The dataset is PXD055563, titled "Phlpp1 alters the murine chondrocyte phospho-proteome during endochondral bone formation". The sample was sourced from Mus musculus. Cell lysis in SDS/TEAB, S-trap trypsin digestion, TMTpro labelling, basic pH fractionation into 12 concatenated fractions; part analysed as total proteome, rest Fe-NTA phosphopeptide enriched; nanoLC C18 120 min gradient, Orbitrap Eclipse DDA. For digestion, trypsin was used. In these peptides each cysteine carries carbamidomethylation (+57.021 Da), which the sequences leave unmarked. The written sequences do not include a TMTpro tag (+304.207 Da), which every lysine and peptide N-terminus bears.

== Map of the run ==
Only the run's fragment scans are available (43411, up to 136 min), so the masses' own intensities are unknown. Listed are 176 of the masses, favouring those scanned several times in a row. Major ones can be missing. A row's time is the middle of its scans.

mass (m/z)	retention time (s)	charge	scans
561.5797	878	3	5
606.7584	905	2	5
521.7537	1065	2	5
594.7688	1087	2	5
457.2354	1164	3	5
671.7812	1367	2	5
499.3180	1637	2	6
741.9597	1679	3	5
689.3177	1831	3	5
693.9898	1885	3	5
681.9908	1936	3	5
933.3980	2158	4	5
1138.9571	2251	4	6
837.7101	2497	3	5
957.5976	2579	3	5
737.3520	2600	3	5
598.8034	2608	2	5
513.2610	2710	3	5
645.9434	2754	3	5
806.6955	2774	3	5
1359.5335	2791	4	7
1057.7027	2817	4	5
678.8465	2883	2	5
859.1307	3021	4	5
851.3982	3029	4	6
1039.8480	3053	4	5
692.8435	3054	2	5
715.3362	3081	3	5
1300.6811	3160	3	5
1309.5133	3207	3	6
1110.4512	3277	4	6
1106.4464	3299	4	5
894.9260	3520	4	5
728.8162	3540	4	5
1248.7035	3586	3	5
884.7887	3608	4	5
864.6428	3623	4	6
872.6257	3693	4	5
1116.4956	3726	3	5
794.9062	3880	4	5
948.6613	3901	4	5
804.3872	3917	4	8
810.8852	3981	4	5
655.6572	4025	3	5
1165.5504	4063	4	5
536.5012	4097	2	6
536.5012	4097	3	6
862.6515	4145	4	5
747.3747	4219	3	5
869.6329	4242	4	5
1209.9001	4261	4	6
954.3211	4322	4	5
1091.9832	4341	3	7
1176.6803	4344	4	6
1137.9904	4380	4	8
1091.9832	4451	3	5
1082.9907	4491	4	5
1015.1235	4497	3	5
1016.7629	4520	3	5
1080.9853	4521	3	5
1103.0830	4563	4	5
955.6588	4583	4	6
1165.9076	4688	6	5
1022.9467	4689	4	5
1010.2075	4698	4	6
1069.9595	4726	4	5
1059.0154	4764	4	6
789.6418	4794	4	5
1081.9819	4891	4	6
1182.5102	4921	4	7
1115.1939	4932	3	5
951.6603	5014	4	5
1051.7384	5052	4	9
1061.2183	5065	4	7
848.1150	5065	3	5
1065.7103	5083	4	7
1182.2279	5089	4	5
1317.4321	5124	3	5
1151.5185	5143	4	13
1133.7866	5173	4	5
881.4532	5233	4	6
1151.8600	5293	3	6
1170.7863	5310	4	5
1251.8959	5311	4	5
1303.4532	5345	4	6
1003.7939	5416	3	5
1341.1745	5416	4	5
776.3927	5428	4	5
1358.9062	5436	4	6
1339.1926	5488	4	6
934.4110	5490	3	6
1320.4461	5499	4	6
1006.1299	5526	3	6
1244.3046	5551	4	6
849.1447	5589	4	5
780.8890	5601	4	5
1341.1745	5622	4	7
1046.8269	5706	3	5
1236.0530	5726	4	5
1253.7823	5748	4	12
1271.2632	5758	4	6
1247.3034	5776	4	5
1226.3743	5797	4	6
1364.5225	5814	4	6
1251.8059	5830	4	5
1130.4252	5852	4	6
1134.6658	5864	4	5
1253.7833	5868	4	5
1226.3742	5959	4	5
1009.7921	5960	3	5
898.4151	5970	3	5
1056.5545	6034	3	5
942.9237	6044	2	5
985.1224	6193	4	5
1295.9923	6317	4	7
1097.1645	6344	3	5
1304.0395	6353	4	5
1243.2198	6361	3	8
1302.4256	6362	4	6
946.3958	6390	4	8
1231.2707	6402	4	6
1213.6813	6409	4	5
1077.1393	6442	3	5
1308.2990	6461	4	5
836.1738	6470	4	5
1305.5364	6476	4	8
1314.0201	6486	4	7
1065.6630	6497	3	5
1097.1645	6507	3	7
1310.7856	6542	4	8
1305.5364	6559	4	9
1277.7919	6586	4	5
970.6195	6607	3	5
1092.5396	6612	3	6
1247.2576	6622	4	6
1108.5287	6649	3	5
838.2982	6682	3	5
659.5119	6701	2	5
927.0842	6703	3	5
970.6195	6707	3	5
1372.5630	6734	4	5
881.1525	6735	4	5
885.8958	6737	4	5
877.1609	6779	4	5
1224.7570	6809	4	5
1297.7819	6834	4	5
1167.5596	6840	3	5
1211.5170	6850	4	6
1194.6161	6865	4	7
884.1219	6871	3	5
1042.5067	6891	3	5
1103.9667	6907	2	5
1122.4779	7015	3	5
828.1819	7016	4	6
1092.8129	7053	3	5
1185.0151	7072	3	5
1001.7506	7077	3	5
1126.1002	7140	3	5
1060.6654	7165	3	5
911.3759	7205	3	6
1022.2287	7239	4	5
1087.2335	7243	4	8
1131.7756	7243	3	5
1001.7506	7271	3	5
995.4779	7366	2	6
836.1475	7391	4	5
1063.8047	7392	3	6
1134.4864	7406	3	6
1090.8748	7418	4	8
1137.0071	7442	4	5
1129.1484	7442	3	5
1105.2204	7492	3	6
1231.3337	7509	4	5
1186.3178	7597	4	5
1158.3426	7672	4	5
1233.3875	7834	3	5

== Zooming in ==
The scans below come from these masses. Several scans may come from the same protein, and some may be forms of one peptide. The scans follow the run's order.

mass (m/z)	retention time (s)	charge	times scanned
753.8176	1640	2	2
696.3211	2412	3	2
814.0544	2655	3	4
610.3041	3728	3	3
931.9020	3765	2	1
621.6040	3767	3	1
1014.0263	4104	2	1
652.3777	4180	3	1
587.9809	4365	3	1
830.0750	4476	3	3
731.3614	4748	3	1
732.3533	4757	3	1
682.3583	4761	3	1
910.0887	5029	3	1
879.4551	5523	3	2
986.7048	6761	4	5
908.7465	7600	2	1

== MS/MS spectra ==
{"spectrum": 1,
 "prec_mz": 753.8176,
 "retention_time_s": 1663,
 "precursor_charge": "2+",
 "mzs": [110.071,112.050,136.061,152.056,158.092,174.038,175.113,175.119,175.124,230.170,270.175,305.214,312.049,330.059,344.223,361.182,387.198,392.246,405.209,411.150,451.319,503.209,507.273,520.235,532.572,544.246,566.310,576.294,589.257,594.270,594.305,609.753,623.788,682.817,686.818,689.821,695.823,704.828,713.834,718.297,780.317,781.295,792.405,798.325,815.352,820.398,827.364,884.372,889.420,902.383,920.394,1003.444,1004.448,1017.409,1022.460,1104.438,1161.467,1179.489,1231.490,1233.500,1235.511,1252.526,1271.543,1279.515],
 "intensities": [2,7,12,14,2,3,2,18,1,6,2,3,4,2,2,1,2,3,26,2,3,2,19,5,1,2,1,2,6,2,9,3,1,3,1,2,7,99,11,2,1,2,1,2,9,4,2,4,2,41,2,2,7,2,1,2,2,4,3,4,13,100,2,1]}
Peak identities: y1 +R (175.119) | y3 +TE (405.209) | y4 +D (520.235) | b1 +S (392.246) | b2 +D (507.273) | b3 +S (594.305) | b5 +PE (820.398) | y1-NH3 (158.092) | y3-H2O (387.198) | y4-NH3 (503.209) | y5-H3PO4 (589.257) | y6-H3PO4 (718.297) | y7-H3PO4 (815.352) | y8-H3PO4 (902.383) | y9-H3PO4 (1017.409) | b3-H2O (576.294) | b6-H3PO4 (889.420) | b7-H3PO4 (1004.448) | a3 (566.310) | a5 (792.405) | precursor-H3PO4++ (704.828) | whole tag (305.214)
Leading candidate: SDSPES[+79.9663]DTER, probability 99%
Protein: Pre-mRNA-processing factor 40 homolog A (Prpf40a, Q9R1C7)

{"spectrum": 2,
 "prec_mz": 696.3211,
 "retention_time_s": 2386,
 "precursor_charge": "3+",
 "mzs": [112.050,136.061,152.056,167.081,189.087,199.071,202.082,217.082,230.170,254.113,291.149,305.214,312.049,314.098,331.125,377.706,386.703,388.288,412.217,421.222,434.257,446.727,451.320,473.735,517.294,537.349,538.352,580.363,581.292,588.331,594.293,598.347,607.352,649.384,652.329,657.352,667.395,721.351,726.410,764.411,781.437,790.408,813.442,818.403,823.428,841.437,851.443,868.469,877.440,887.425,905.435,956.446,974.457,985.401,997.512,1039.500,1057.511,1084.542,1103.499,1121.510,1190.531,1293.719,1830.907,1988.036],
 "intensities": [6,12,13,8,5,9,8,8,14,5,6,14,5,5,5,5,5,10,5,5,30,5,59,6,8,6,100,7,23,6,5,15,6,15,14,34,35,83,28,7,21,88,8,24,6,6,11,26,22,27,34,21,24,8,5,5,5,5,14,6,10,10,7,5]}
Peak identities: y1 +K (451.320) | y2 +S (538.352) | y3 +E (667.395) | y4 +N (781.437) | y5 +S (868.469) | y6 +E (997.512) | y7 +S (1084.542) | b1 +E (434.257) | b2 +M[+15.9949] (581.292) | b3 +A (652.329) | y3-H2O (649.384) | y4-NH3 (764.411) | y5-NH3 (851.443) | b2-CH4SO (517.294) | b3-CH4SO (588.331) | b4-H3PO4 (721.351) | b5-H3PO4 (818.403) | b6-H3PO4 (905.435) | b6-H2O (985.401) | b8-H3PO4 (1121.510) | int. SE-CO (189.087) | int. SE-H2O (199.071) | int. SN (202.082) | int. SE (217.082) | int. ESN (331.125) | whole tag (305.214)
Leading candidate: EM[+15.9949]AS[+79.9663]PSSESNESK, probability 98%
Protein: SEC23-interacting protein (Sec23ip, Q6NZC7)

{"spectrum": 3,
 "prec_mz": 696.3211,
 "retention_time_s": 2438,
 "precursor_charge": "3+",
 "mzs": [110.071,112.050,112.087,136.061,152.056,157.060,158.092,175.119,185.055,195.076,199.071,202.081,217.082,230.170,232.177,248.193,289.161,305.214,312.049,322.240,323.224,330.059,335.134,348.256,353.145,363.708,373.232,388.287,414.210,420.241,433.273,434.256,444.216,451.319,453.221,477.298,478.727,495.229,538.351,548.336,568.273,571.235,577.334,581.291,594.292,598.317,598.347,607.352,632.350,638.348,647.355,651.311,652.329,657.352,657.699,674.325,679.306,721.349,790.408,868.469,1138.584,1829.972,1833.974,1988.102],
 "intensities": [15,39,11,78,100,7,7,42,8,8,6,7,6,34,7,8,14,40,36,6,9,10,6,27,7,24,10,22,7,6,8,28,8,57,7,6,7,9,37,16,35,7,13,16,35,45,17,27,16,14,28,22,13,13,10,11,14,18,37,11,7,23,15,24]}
The same precursor as scan 2. Recurring here: scan 2's b1, b2, b3, y1, y2 and y5.
Peak identities: y1 +K (451.319) | y2 +S (538.351) | y5 +SNE (868.469) | b1 +E (434.256) | b2 +M[+15.9949] (581.291) | b3 +A (652.329) | b4-H3PO4 (721.349) | whole tag (305.214)
Leading candidate: EM[+15.9949]AS[+79.9663]PSSESNESK, probability 85%; anything else, probability 15%
Protein: SEC23-interacting protein (Sec23ip, Q6NZC7)

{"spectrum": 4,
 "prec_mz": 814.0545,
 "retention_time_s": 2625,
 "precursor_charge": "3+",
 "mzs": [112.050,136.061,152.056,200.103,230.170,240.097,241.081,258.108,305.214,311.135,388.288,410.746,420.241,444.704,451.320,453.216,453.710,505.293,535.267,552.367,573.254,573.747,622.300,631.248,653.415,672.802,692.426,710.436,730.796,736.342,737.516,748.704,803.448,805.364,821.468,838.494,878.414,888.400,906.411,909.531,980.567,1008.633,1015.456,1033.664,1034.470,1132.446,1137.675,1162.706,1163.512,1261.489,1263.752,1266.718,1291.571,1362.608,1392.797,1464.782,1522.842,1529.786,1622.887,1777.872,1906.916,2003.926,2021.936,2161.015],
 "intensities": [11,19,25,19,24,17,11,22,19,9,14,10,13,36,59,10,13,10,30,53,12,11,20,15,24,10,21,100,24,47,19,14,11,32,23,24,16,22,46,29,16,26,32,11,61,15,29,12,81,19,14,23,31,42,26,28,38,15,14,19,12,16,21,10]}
Peak identities: y1 +K (451.320) | y2 +T (552.367) | y3 +T (653.415) | y4 +G (710.436) | y5 +Q (838.494) | y6 +A (909.531) | y7 +A (980.567) | b1 +D (420.241) | b2 +D (535.267) | b3 +S (622.300) | b4 +N (736.342) | b7 +S[+79.9663]TQ (1132.446) | b8 +E (1261.489) | y4-H2O (692.426) | y5-NH3 (821.468) | y5-H2O++ (410.746) | b5-H3PO4 (805.364) | b6-H3PO4 (906.411) | b7-H3PO4 (1034.470) | b8-H3PO4 (1163.512) | b9-H3PO4 (1291.571) | b10-H3PO4 (1362.608) | int. QA (200.103) | int. QE-H2O (240.097) | int. QE (258.108) | whole tag (305.214)
Leading candidate: DDSNS[+79.9663]TQEQAAAQGTTK, probability 85%; DDSNST[+79.9663]QEQAAAQGTTK, probability 15%
These differ only in where the modification sits.
Protein: HIRA-interacting protein 3 (Hirip3, Q8BLH7)

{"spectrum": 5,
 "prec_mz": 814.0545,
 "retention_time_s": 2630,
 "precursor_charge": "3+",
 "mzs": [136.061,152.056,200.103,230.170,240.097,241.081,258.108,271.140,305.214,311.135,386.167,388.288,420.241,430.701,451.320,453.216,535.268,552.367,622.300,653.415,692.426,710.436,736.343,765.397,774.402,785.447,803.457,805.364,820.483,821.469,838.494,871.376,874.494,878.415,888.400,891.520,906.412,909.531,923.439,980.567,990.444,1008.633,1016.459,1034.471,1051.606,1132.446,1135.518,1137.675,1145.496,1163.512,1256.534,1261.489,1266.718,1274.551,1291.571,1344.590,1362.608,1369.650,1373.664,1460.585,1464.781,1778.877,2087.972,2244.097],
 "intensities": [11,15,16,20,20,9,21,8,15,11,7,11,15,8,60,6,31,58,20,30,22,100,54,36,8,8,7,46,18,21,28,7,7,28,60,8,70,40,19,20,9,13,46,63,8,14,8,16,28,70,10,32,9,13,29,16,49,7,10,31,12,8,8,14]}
The same precursor as scan 4 and at about the same time. Recurring here: that scan's b8, y1, y2, y3, y4, y5, y6 and y7.
Peak identities: y1 +K (451.320) | y2 +T (552.367) | y3 +T (653.415) | y4 +G (710.436) | y5 +Q (838.494) | y6 +A (909.531) | y7 +A (980.567) | y8 +A (1051.606) | b1 +D (420.241) | b2 +D (535.268) | b3 +S (622.300) | b4 +N (736.343) | b7 +S[+79.9663]TQ (1132.446) | b8 +E (1261.489) | b10 +QA (1460.585) | y4-H2O (692.426) | y5-H2O (820.483) | y5-NH3 (821.469) | y6-H2O (891.520) | b5-H3PO4 (805.364) | b6-H3PO4 (906.412) | b7-H3PO4 (1034.471) | b8-H3PO4 (1163.512) | b9-H3PO4 (1291.571) | b10-H3PO4 (1362.608) | int. QA (200.103) | int. QE-H2O (240.097) | int. QE (258.108) | int. QAA (271.140) | int. QEQ (386.167) | whole tag (305.214)
Leading candidate: DDSNS[+79.9663]TQEQAAAQGTTK, probability 90%; DDSNST[+79.9663]QEQAAAQGTTK, probability 10%
These differ only in where the modification sits.
Protein: HIRA-interacting protein 3 (Hirip3, Q8BLH7)

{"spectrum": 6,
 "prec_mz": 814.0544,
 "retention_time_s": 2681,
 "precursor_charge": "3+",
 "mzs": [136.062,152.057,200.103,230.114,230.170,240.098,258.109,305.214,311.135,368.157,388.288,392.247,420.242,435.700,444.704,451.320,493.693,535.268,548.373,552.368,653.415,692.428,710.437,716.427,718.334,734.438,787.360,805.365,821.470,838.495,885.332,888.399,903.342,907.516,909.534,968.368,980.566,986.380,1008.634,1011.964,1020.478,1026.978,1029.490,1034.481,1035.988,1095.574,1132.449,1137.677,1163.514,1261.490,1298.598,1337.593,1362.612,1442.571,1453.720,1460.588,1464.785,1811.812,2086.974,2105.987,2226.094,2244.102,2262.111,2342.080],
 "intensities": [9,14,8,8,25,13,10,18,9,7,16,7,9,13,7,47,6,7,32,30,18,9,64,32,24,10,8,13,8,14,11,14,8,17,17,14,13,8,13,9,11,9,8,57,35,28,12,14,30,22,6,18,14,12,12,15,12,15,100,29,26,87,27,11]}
The same precursor as scan 4. A modification may sit on another residue here, which would move the fragments between the two sites. Recurring here: that scan's b8, y1, y2, y3, y4, y5, y6 and y7.
Peak identities: y1 +K (451.320) | y2 +T (552.368) | y3 +T (653.415) | y4 +G (710.437) | y5 +Q (838.495) | y6 +A (909.534) | y7 +A (980.566) | b1 +D (420.242) | b2 +D (535.268) | b5 +S[+79.9663]NS (903.342) | b7 +TQ (1132.449) | b8 +E (1261.490) | b10 +QA (1460.588) | y4-H2O (692.428) | y5-NH3 (821.470) | b4-H3PO4 (718.334) | b5-H3PO4 (805.365) | b5-H2O (885.332) | b6-H2O (986.380) | b7-H3PO4 (1034.481) | b8-H3PO4 (1163.514) | b10-H3PO4 (1362.612) | b10-H2O (1442.571) | a1 (392.247) | whole tag (305.214)
Leading candidate: DDS[+79.9663]NSTQEQAAAQGTTK, probability 95%
Protein: HIRA-interacting protein 3 (Hirip3, Q8BLH7)

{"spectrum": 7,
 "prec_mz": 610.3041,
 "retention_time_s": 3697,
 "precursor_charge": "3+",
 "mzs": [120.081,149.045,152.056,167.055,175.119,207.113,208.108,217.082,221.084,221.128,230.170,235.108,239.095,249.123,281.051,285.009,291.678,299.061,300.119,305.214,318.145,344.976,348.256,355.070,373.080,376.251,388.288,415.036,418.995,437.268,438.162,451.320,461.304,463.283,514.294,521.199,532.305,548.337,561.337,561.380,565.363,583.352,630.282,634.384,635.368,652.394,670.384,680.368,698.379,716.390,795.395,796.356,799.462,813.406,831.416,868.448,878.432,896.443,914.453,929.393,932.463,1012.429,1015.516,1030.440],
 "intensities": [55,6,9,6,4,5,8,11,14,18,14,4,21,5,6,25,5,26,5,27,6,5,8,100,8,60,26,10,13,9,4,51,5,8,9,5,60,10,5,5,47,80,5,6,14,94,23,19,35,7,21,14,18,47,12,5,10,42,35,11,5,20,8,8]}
Peak identities: y1 +K (451.320) | y2 +N (565.363) | y3 +S (652.394) | y4 +F (799.462) | b1 +A (376.251) | b2 +S (463.283) | b3 +S[+79.9663] (630.282) | b6 +PSD (929.393) | b7 +T (1030.440) | y2-NH3 (548.337) | y3-H2O (634.384) | y3-NH3 (635.368) | b3-H3PO4 (532.305) | b5-H3PO4 (716.390) | b5-H2O (796.356) | b6-H3PO4 (831.416) | b7-H3PO4 (932.463) | b7-H2O (1012.429) | a1 (348.256) | int. FS-CO (207.113) | int. DT (217.082) | int. TF-CO (221.128) | int. FS (235.108) | int. TF (249.123) | int. PSD (300.119) | immonium F (120.081) | whole tag (305.214)
Leading candidate: ASS[+79.9663]PSDTFSNK, probability 98%
Protein: Zinc finger protein 608 (Znf608, Q56A10)

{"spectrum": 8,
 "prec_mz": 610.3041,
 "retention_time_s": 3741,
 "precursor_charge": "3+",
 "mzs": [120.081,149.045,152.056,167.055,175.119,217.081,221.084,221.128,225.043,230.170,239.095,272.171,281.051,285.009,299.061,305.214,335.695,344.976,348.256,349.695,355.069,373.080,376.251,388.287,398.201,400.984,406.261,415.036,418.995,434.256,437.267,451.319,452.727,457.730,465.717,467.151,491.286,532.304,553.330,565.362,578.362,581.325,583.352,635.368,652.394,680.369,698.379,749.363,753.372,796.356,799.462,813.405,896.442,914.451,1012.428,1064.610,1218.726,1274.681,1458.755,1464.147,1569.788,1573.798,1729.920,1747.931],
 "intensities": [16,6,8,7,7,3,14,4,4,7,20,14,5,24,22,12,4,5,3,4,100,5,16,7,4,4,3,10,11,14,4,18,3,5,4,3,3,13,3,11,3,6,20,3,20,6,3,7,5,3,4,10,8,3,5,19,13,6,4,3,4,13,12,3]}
The same precursor as scan 7. The peaks in common include that scan's b1, y1, y2, y3 and y4.
Peak identities: y1 +K (451.319) | y2 +N (565.362) | y3 +S (652.394) | y4 +F (799.462) | b1 +A (376.251) | y3-NH3 (635.368) | b3-H3PO4 (532.304) | b5-H2O (796.356) | b7-H2O (1012.428) | a1 (348.256) | immonium F (120.081) | whole tag (305.214)
Leading candidate: ASS[+79.9663]PSDTFSNK, probability 85%; AS[+79.9663]SPSDTFSNK, probability 10%
These differ only in where the modification sits.
Protein: Zinc finger protein 608 (Znf608, Q56A10)

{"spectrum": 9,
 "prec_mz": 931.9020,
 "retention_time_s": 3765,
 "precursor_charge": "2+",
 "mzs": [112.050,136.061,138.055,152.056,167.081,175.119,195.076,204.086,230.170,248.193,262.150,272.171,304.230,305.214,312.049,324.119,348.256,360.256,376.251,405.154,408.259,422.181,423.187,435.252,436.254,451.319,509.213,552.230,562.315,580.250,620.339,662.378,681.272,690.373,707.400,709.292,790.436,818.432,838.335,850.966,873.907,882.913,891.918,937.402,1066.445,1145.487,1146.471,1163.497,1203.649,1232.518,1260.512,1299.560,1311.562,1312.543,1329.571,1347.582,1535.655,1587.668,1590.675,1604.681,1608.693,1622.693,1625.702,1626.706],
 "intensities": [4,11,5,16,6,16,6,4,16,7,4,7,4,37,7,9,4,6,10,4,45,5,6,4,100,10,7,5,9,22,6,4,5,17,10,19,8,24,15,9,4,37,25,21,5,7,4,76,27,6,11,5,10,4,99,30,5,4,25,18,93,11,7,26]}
Peak identities: y1 +R (175.119) | y2 +S (262.150) | y3 +C (422.181) | y4 +S (509.213) | y5 +A (580.250) | y6 +E (709.292) | y7 +E (838.335) | y8 +V (937.402) | y9 +E (1066.445) | y10 +P (1163.497) | b1 +M (436.254) | y3-NH3 (405.154) | y10-H2O (1145.487) | y10-NH3 (1146.471) | y11-H3PO4 (1232.518) | y12-H3PO4 (1329.571) | a1 (408.259) | precursor-H3PO4++ (882.913) | whole tag (305.214)
Leading candidate: MPS[+79.9663]PEVEEASCSR, probability 99%
Protein: BRCA1-A complex subunit RAP80 (Uimc1, E9Q577)

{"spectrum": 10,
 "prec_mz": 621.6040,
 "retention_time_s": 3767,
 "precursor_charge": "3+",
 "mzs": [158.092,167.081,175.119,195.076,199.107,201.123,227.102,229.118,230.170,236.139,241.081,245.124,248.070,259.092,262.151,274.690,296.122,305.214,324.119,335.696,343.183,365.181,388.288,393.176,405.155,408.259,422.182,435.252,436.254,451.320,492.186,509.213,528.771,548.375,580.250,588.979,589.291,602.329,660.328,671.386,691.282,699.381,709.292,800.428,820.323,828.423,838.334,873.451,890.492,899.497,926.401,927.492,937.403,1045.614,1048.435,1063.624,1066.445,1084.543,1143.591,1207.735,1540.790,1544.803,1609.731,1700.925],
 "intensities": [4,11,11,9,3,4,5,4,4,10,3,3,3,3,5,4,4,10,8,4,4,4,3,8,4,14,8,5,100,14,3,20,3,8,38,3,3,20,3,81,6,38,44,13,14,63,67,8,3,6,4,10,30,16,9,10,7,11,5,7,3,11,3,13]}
The same neutral mass as scan 9, in a different charge state and at about the same time. Recurring here: that scan's y2, y3, y4, y5, y6, y7, y8 and y9.
Peak identities: y1 +R (175.119) | y2 +S (262.151) | y3 +C (422.182) | y4 +S (509.213) | y5 +A (580.250) | y6 +E (709.292) | y7 +E (838.334) | y8 +V (937.403) | y9 +E (1066.445) | b1 +M (436.254) | b5 (926.401) | y1-NH3 (158.092) | y2-NH3 (245.124) | y3-NH3 (405.155) | y4-NH3 (492.186) | y6-H2O (691.282) | y7-H2O (820.323) | y9-H2O (1048.435) | b3-H3PO4 (602.329) | b4-H3PO4 (699.381) | b5-H3PO4 (828.423) | b6-H3PO4 (927.492) | a1 (408.259) | int. PE-CO (199.107) | int. EV-CO (201.123) | int. PE (227.102) | int. EV (229.118) | int. EE-H2O (241.081) | int. SC (248.070) | int. EE (259.092) | whole tag (305.214)
Leading candidate: MPS[+79.9663]PEVEEASCSR, probability 99%
Protein: BRCA1-A complex subunit RAP80 (Uimc1, E9Q577)

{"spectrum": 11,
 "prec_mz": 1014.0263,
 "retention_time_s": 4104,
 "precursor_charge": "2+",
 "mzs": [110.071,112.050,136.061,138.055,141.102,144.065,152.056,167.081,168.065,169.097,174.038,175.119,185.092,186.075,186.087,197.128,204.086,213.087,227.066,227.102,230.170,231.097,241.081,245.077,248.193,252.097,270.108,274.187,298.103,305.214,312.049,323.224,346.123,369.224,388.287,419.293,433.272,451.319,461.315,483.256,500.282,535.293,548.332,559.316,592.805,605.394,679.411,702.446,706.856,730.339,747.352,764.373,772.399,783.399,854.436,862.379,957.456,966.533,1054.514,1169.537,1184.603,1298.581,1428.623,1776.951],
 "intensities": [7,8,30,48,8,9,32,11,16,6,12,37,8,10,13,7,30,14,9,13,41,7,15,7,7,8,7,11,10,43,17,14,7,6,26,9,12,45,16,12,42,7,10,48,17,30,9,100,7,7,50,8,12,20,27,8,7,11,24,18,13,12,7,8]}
Peak identities: y1 +K (451.319) | y3 +PG (605.394) | y4 +P (702.446) | b4-H3PO4 (559.316) | whole tag (305.214)
Leading candidate: GGGT[+79.9663]PDANSLAPPGK, probability 85%; anything else, probability 15%
Protein: Pygopus 2 (Pygo2, Q80V76)

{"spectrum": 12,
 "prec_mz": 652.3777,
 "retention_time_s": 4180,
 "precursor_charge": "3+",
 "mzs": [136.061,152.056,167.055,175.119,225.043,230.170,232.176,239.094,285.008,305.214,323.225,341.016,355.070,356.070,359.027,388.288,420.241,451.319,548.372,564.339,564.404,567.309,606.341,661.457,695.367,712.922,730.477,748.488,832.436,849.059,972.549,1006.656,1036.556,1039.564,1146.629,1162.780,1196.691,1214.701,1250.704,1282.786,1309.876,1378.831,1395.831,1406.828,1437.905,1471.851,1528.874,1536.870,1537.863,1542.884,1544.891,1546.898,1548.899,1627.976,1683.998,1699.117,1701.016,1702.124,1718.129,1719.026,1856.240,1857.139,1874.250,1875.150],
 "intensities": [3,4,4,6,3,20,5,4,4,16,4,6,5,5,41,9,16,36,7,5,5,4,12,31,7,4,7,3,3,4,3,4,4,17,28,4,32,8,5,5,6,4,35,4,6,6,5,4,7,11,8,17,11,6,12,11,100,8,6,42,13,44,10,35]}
Peak identities: y1 +K (451.319) | y2 +I (564.404) | y3 +P (661.457) | b1 +D (420.241) | b2 +F (567.309) | b3 +Q (695.367) | b4++ +K (564.339) | y4-H3PO4 (730.477) | y5-H3PO4 (1162.780) | y7-H3PO4 (1437.905) | b5-H3PO4 (1196.691) | b7-H3PO4 (1406.828) | whole tag (305.214)
Leading candidate: DFQKS[+79.9663]PIK, probability 99%
Protein: BRCA1-A complex subunit RAP80 (Uimc1, E9Q577)

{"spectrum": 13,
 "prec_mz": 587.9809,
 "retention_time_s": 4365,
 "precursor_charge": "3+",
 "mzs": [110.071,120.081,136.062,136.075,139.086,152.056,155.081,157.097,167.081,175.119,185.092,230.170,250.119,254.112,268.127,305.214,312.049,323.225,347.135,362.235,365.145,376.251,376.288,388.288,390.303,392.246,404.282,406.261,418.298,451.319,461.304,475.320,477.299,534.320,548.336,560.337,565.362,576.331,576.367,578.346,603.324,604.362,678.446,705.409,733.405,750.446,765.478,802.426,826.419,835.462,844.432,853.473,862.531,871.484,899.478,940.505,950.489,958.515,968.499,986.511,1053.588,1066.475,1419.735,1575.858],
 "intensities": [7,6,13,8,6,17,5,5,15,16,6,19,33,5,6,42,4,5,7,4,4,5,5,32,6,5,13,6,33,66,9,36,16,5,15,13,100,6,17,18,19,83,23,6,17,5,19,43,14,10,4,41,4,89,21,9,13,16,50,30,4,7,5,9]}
Peak identities: y1 +K (451.319) | y2 +N (565.362) | y3 +L (678.446) | y4 +S (765.478) | y5 +P (862.531) | b1 +L (418.298) | b2 +G (475.320) | b3 +E (604.362) | b4 +E (733.405) | y2-NH3 (548.336) | b5-H3PO4 (802.426) | b6-H3PO4 (899.478) | b7-H3PO4 (986.511) | b7-H2O (1066.475) | a1 (390.303) | a3 (576.367) | a4 (705.409) | int. PS-CO (157.097) | int. PS-H2O (167.081) | int. PS (185.092) | whole tag (305.214)
Leading candidate: LGEES[+79.9663]PSLNK, probability 99%
Protein: tRNA-dihydrouridine(20) synthase [NAD(P)+]-like (Dus2, Q9D7B1)

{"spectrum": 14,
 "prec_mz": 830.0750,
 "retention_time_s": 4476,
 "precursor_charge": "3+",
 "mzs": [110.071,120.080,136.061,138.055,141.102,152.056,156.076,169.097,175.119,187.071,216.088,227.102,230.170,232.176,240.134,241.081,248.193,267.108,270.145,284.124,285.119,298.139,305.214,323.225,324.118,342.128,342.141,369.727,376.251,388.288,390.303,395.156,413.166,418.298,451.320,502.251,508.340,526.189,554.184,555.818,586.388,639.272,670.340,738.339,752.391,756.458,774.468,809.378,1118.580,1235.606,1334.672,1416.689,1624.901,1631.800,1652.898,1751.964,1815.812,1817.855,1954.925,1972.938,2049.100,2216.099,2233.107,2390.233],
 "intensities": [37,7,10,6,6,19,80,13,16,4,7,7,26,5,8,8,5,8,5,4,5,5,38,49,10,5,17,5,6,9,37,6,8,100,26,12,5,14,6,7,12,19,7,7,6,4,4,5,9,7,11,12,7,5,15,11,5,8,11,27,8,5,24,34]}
Peak identities: none made
Leading candidate: none found

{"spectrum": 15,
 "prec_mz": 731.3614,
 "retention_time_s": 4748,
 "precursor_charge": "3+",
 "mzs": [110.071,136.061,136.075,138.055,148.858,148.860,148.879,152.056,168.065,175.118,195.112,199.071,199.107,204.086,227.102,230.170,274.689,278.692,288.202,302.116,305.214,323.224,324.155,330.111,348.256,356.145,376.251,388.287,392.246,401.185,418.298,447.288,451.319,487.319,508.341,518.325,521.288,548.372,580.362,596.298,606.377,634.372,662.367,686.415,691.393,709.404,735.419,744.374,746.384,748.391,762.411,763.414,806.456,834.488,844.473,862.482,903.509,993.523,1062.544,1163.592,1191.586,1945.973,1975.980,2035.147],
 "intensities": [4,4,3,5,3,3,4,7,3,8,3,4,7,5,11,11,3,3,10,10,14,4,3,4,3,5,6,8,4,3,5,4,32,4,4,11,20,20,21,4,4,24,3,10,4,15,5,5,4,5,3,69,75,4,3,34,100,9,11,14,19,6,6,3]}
Peak identities: y1 +K (451.319) | y2 +E (580.362) | y3 +E (709.404) | y4 +P (806.456) | y5 +P (903.509) | b1 +S (392.246) | b2 +E (521.288) | b3 +I (634.372) | b4 +E (763.414) | b5 +V (862.482) | b6 +M (993.523) | y3-H2O (691.393) | b5-H2O (844.473) | b7-H3PO4 (1062.544) | b8-H3PO4 (1191.586) | a3 (606.377) | a4 (735.419) | a5 (834.488) | int. PP (195.112) | int. EP-CO (199.107) | int. EP (227.102) | int. EPP (324.155) | int. PEE (356.145) | whole tag (305.214)
Leading candidate: SEIEVMS[+79.9663]EPPEEK, probability 99%
Protein: SLIT-ROBO Rho GTPase-activating protein 2 (Srgap2, Q91Z67)

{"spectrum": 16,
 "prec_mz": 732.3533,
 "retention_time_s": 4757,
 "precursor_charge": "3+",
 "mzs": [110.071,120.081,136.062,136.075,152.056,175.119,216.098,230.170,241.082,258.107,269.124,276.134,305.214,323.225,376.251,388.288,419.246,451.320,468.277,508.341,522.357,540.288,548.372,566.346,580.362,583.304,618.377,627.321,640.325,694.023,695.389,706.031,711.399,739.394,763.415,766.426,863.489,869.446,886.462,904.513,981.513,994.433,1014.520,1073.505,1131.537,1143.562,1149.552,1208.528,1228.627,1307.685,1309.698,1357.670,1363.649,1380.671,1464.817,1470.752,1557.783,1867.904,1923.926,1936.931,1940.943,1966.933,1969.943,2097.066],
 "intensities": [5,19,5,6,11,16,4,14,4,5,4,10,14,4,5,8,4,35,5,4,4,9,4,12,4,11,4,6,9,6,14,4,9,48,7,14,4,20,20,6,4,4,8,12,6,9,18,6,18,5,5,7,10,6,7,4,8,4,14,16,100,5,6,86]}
Peak identities: y1 +R (175.119) | b1 +A (376.251) | b5++ (419.246) | b8 +EFD (1228.627) | b9 +E (1357.670) | b10 +L (1470.752) | b11 +S (1557.783) | y5-H3PO4 (540.288) | y6-H3PO4 (627.321) | y8-H3PO4 (869.446) | y10-H3PO4 (1131.537) | immonium F (120.081) | whole tag (305.214)
Leading candidate: AFTGREFDELSPS[+79.9663]AQR, probability 90%; AFTGREFDELS[+79.9663]PSAQR, probability 5%
These differ only in where the modification sits.
Protein: Sarcoplasmic/endoplasmic reticulum calcium ATPase 2 (Atp2a2, O55143)

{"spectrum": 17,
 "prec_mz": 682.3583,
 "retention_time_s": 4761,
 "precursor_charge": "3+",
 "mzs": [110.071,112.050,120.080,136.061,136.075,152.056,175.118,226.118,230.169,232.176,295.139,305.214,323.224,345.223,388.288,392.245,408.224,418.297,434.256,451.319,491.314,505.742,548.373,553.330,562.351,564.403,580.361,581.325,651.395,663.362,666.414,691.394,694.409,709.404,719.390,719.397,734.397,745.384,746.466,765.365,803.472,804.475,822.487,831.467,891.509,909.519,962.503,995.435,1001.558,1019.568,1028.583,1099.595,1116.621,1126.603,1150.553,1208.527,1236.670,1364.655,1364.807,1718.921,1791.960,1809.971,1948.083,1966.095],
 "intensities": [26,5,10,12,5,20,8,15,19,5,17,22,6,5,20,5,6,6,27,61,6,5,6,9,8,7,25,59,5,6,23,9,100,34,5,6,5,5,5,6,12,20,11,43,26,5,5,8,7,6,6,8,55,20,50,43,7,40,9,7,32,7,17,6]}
Peak identities: y1 +K (451.319) | y2 +E (580.361) | y3 +E (709.404) | y4 +I (822.487) | b1 +E (434.256) | b2 +F (581.325) | b3 +I (694.409) | b4 +H (831.467) | y2-H2O (562.351) | y3-H2O (691.394) | y4-H2O (804.475) | y5-H3PO4 (891.509) | y6-H3PO4 (1019.568) | y7-H3PO4 (1116.621) | a2 (553.330) | a3 (666.414) | a4 (803.472) | int. PQ (226.118) | immonium H (110.071) | immonium F (120.080) | whole tag (305.214)
Leading candidate: EFIHPQS[+79.9663]IEEK, probability 99%
Protein: Arginyl-tRNA--protein transferase 1 (Ate1, Q9Z2A5)

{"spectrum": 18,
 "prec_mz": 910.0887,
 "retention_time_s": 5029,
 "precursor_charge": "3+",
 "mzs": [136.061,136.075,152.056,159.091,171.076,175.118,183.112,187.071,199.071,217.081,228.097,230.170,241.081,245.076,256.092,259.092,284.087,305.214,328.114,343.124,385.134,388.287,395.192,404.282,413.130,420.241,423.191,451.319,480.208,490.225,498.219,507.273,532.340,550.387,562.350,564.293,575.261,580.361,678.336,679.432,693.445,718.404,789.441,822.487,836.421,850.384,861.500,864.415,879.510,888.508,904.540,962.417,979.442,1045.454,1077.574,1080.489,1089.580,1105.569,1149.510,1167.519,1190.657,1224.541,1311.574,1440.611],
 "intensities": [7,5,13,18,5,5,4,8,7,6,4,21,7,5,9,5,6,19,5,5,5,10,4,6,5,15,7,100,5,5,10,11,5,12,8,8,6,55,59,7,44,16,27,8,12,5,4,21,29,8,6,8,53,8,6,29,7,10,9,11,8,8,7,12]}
Peak identities: y1 +K (451.319) | y2 +E (580.361) | y3 +L (693.445) | y4 +E (822.487) | y5 +G (879.510) | b1 +D (420.241) | b2 +S (507.273) | b3 +G (564.293) | b4 +N (678.336) | b5 +W (864.415) | b6 +D (979.442) | b7 +T (1080.489) | b8 +S (1167.519) | b9 +G (1224.541) | b10 +S (1311.574) | b11 +E (1440.611) | y2-H2O (562.350) | y5-H2O (861.500) | y7-H3PO4 (1077.574) | y8-H3PO4 (1190.657) | b6-NH3 (962.417) | b8-H2O (1149.510) | a5 (836.421) | int. EG (187.071) | int. DT-H2O (199.071) | int. DT (217.081) | immonium W (159.091) | whole tag (305.214)
Leading candidate: DSGNWDTSGSELS[+79.9663]EGELEK, probability 99%
Protein: Pre-mRNA-processing factor 40 homolog A (Prpf40a, Q9R1C7)

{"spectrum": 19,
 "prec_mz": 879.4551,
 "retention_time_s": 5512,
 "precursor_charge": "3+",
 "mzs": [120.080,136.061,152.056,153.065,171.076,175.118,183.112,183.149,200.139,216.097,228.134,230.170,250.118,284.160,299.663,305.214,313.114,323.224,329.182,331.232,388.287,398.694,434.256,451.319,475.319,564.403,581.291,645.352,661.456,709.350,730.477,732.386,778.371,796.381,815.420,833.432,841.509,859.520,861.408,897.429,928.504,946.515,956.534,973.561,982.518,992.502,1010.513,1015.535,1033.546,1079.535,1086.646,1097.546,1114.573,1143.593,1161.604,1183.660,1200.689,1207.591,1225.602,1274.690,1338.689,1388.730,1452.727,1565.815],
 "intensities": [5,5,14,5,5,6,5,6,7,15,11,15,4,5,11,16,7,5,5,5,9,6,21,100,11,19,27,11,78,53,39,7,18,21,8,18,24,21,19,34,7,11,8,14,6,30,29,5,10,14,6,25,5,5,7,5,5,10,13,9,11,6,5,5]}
Peak identities: y1 +K (451.319) | y2 +I (564.403) | y3 +P (661.456) | y3++ (331.232) | b1 +E (434.256) | b2 +M[+15.9949] (581.291) | b3 +Q (709.350) | b4 +S (796.381) | b5 +T (897.429) | b6 +L (1010.513) | b7 +S (1097.546) | b8 +Q (1225.602) | b9 +L (1338.689) | b10 +N (1452.727) | b11 +L (1565.815) | y4-H3PO4 (730.477) | y5-H3PO4 (859.520) | y6-H3PO4 (973.561) | y7-H3PO4 (1086.646) | y8-H3PO4 (1200.689) | b3-CH4SO (645.352) | b4-CH4SO (732.386) | b4-H2O (778.371) | b5-CH4SO (833.432) | b6-CH4SO (946.515) | b6-H2O (992.502) | b7-CH4SO (1033.546) | b7-H2O (1079.535) | b8-CH4SO (1161.604) | b8-H2O (1207.591) | b9-CH4SO (1274.690) | b10-CH4SO (1388.730) | a6 (982.518) | int. LN-CO (200.139) | int. QS (216.097) | int. LN (228.134) | int. LSQ (329.182) | whole tag (305.214)
Leading candidate: EM[+15.9949]QSTLSQLNLNES[+79.9663]PIK, probability 99%
Protein: BRCA1-A complex subunit RAP80 (Uimc1, E9Q577)

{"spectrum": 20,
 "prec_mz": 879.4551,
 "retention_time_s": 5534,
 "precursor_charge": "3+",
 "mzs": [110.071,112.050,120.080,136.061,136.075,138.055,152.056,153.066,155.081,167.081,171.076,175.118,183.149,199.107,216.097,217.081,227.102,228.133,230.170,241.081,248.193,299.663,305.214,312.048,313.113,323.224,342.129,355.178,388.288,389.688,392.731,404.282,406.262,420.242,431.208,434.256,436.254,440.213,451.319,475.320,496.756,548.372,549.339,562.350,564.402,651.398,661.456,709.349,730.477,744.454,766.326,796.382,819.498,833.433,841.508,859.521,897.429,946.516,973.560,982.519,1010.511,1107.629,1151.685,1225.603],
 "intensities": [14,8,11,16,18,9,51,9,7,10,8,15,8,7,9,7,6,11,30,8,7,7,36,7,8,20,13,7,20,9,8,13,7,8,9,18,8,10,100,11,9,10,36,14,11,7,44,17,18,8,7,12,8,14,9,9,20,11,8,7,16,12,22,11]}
Same precursor as scan 19 and at about the same time. The peaks in common include that scan's b3, b4, b5, b6, b8, y1, y2 and y3.
Peak identities: y1 +K (451.319) | y2 +I (564.402) | y3 +P (661.456) | b1 +E (434.256) | b3 +M[+15.9949]Q (709.349) | b4 +S (796.382) | b5 +T (897.429) | b6 +L (1010.511) | b8 +SQ (1225.603) | y4-H3PO4 (730.477) | y5-H3PO4 (859.521) | y6-H3PO4 (973.560) | b5-CH4SO (833.433) | b6-CH4SO (946.516) | a1 (406.262) | a6 (982.519) | whole tag (305.214)
Leading candidate: EM[+15.9949]QSTLSQLNLNES[+79.9663]PIK, probability 99%
Protein: BRCA1-A complex subunit RAP80 (Uimc1, E9Q577)

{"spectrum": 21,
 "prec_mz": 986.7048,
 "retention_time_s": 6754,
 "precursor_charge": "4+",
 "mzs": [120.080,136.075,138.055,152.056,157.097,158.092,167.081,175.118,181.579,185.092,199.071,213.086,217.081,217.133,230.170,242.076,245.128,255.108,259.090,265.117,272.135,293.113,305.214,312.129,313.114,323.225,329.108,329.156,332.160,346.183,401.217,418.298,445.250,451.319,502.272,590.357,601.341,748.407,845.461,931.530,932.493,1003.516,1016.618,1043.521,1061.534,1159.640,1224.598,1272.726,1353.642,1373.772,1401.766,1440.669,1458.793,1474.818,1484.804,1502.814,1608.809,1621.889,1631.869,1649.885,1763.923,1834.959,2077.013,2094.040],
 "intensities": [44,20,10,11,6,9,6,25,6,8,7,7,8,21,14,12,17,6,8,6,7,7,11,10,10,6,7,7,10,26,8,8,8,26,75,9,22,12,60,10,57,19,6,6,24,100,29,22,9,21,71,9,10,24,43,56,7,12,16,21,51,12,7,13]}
Peak identities: y1 +R (175.118) | y3 +GN (346.183) | y4 +V (445.250) | y5 +G (502.272) | y6 +V (601.341) | y7 +F (748.407) | y8 +P (845.461) | y9 +S (932.493) | y10 +E (1061.534) | y11 +Y (1224.598) | y12 +E (1353.642) | y13 +S (1440.669) | b2 +ER (590.357) | b5 +PPF (931.530) | b7 +ID (1159.640) | b8 +L (1272.726) | b9 +E (1401.766) | b10 +T (1502.814) | b11 +F (1649.885) | b12 +N (1763.923) | b13 +A (1834.959) | b16 +GSD (2094.040) | y1-NH3 (158.092) | y2-NH3 (272.135) | y3-NH3 (329.156) | y10-H2O (1043.521) | b10-H2O (1484.804) | b11-H2O (1631.869) | b16-NH3 (2077.013) | a9 (1373.772) | a10 (1474.818) | a11 (1621.889) | int. VG (157.097) | int. SP-H2O (167.081) | int. SP (185.092) | int. SE-H2O (199.071) | int. SE (217.081) | int. PF-CO (217.133) | int. PF (245.128) | int. EY-CO (265.117) | int. EY (293.113) | int. SPF (332.160) | int. PFVG (401.217) | immonium F (120.080) | immonium Y (136.075) | whole tag (305.214)
Leading candidate: ERPPFIDLETFNAGSDAGS[+79.9663]DSEYESPFVGVGNR, probability 75%; ERPPFIDLETFNAGS[+79.9663]DAGSDSEYESPFVGVGNR, probability 10%; ERPPFIDLETFNAGSDAGSDS[+79.9663]EYESPFVGVGNR, probability 10%
These differ only in where the modification sits.
Protein: Zinc transporter ZIP3 (Slc39a3, Q99K24)

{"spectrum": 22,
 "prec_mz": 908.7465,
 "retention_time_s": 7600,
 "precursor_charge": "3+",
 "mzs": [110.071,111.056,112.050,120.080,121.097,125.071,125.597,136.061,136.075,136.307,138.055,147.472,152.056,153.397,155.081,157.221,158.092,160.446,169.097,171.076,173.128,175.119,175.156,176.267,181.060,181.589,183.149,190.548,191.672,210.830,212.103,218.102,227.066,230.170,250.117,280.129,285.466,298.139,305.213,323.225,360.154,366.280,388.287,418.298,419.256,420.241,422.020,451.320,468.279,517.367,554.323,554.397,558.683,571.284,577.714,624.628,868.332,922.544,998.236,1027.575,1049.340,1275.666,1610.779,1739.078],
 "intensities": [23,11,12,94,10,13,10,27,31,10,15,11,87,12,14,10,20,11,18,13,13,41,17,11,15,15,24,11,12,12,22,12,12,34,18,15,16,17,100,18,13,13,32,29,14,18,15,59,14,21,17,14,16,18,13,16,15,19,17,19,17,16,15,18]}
Peak identities: none made
Leading candidate: no reliable match

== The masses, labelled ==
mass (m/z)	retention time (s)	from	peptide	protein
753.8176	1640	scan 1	SDSPES[+79.9663]DTER	Prpf40a
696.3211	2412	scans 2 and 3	EM[+15.9949]AS[+79.9663]PSSESNESK	Sec23ip
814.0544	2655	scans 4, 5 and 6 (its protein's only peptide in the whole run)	DDS[+79.9663]NSTQEQAAAQGTTK	Hirip3 (rests on one peptide)
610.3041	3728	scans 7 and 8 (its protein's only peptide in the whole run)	ASS[+79.9663]PSDTFSNK	Znf608 (rests on one peptide)
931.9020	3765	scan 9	MPS[+79.9663]PEVEEASCSR	Uimc1
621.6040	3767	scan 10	MPS[+79.9663]PEVEEASCSR	Uimc1
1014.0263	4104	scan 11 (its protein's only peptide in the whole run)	GGGT[+79.9663]PDANSLAPPGK	Pygo2 (rests on one peptide)
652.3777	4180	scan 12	DFQKS[+79.9663]PIK	Uimc1
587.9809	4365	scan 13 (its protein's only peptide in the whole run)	LGEES[+79.9663]PSLNK	Dus2 (rests on one peptide)
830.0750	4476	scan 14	unknown	-
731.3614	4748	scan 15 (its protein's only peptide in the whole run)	SEIEVMS[+79.9663]EPPEEK	Srgap2 (rests on one peptide)
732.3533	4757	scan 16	AFTGREFDELSPS[+79.9663]AQR (site uncertain)	Atp2a2
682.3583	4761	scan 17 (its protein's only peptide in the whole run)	EFIHPQS[+79.9663]IEEK	Ate1 (rests on one peptide)
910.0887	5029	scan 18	DSGNWDTSGSELS[+79.9663]EGELEK	Prpf40a
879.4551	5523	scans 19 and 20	EM[+15.9949]QSTLSQLNLNES[+79.9663]PIK	Uimc1
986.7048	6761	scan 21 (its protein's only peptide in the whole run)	ERPPFIDLETFNAGSDAGS[+79.9663]DSEYESPFVGVGNR (site uncertain)	Slc39a3 (rests on one peptide)
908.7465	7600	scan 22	unknown	-

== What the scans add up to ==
- Scans 1 and 18: 2 peptides of Pre-mRNA-processing factor 40 homolog A (Prpf40a, Q9R1C7). These scans cover residues 879-888 and 922-940 of its 953 residues.
- Scans 9, 10, 12, 19 and 20: 3 peptides of BRCA1-A complex subunit RAP80 (Uimc1, E9Q577). These scans cover residues 375-382 and 663-692 of its 727 residues.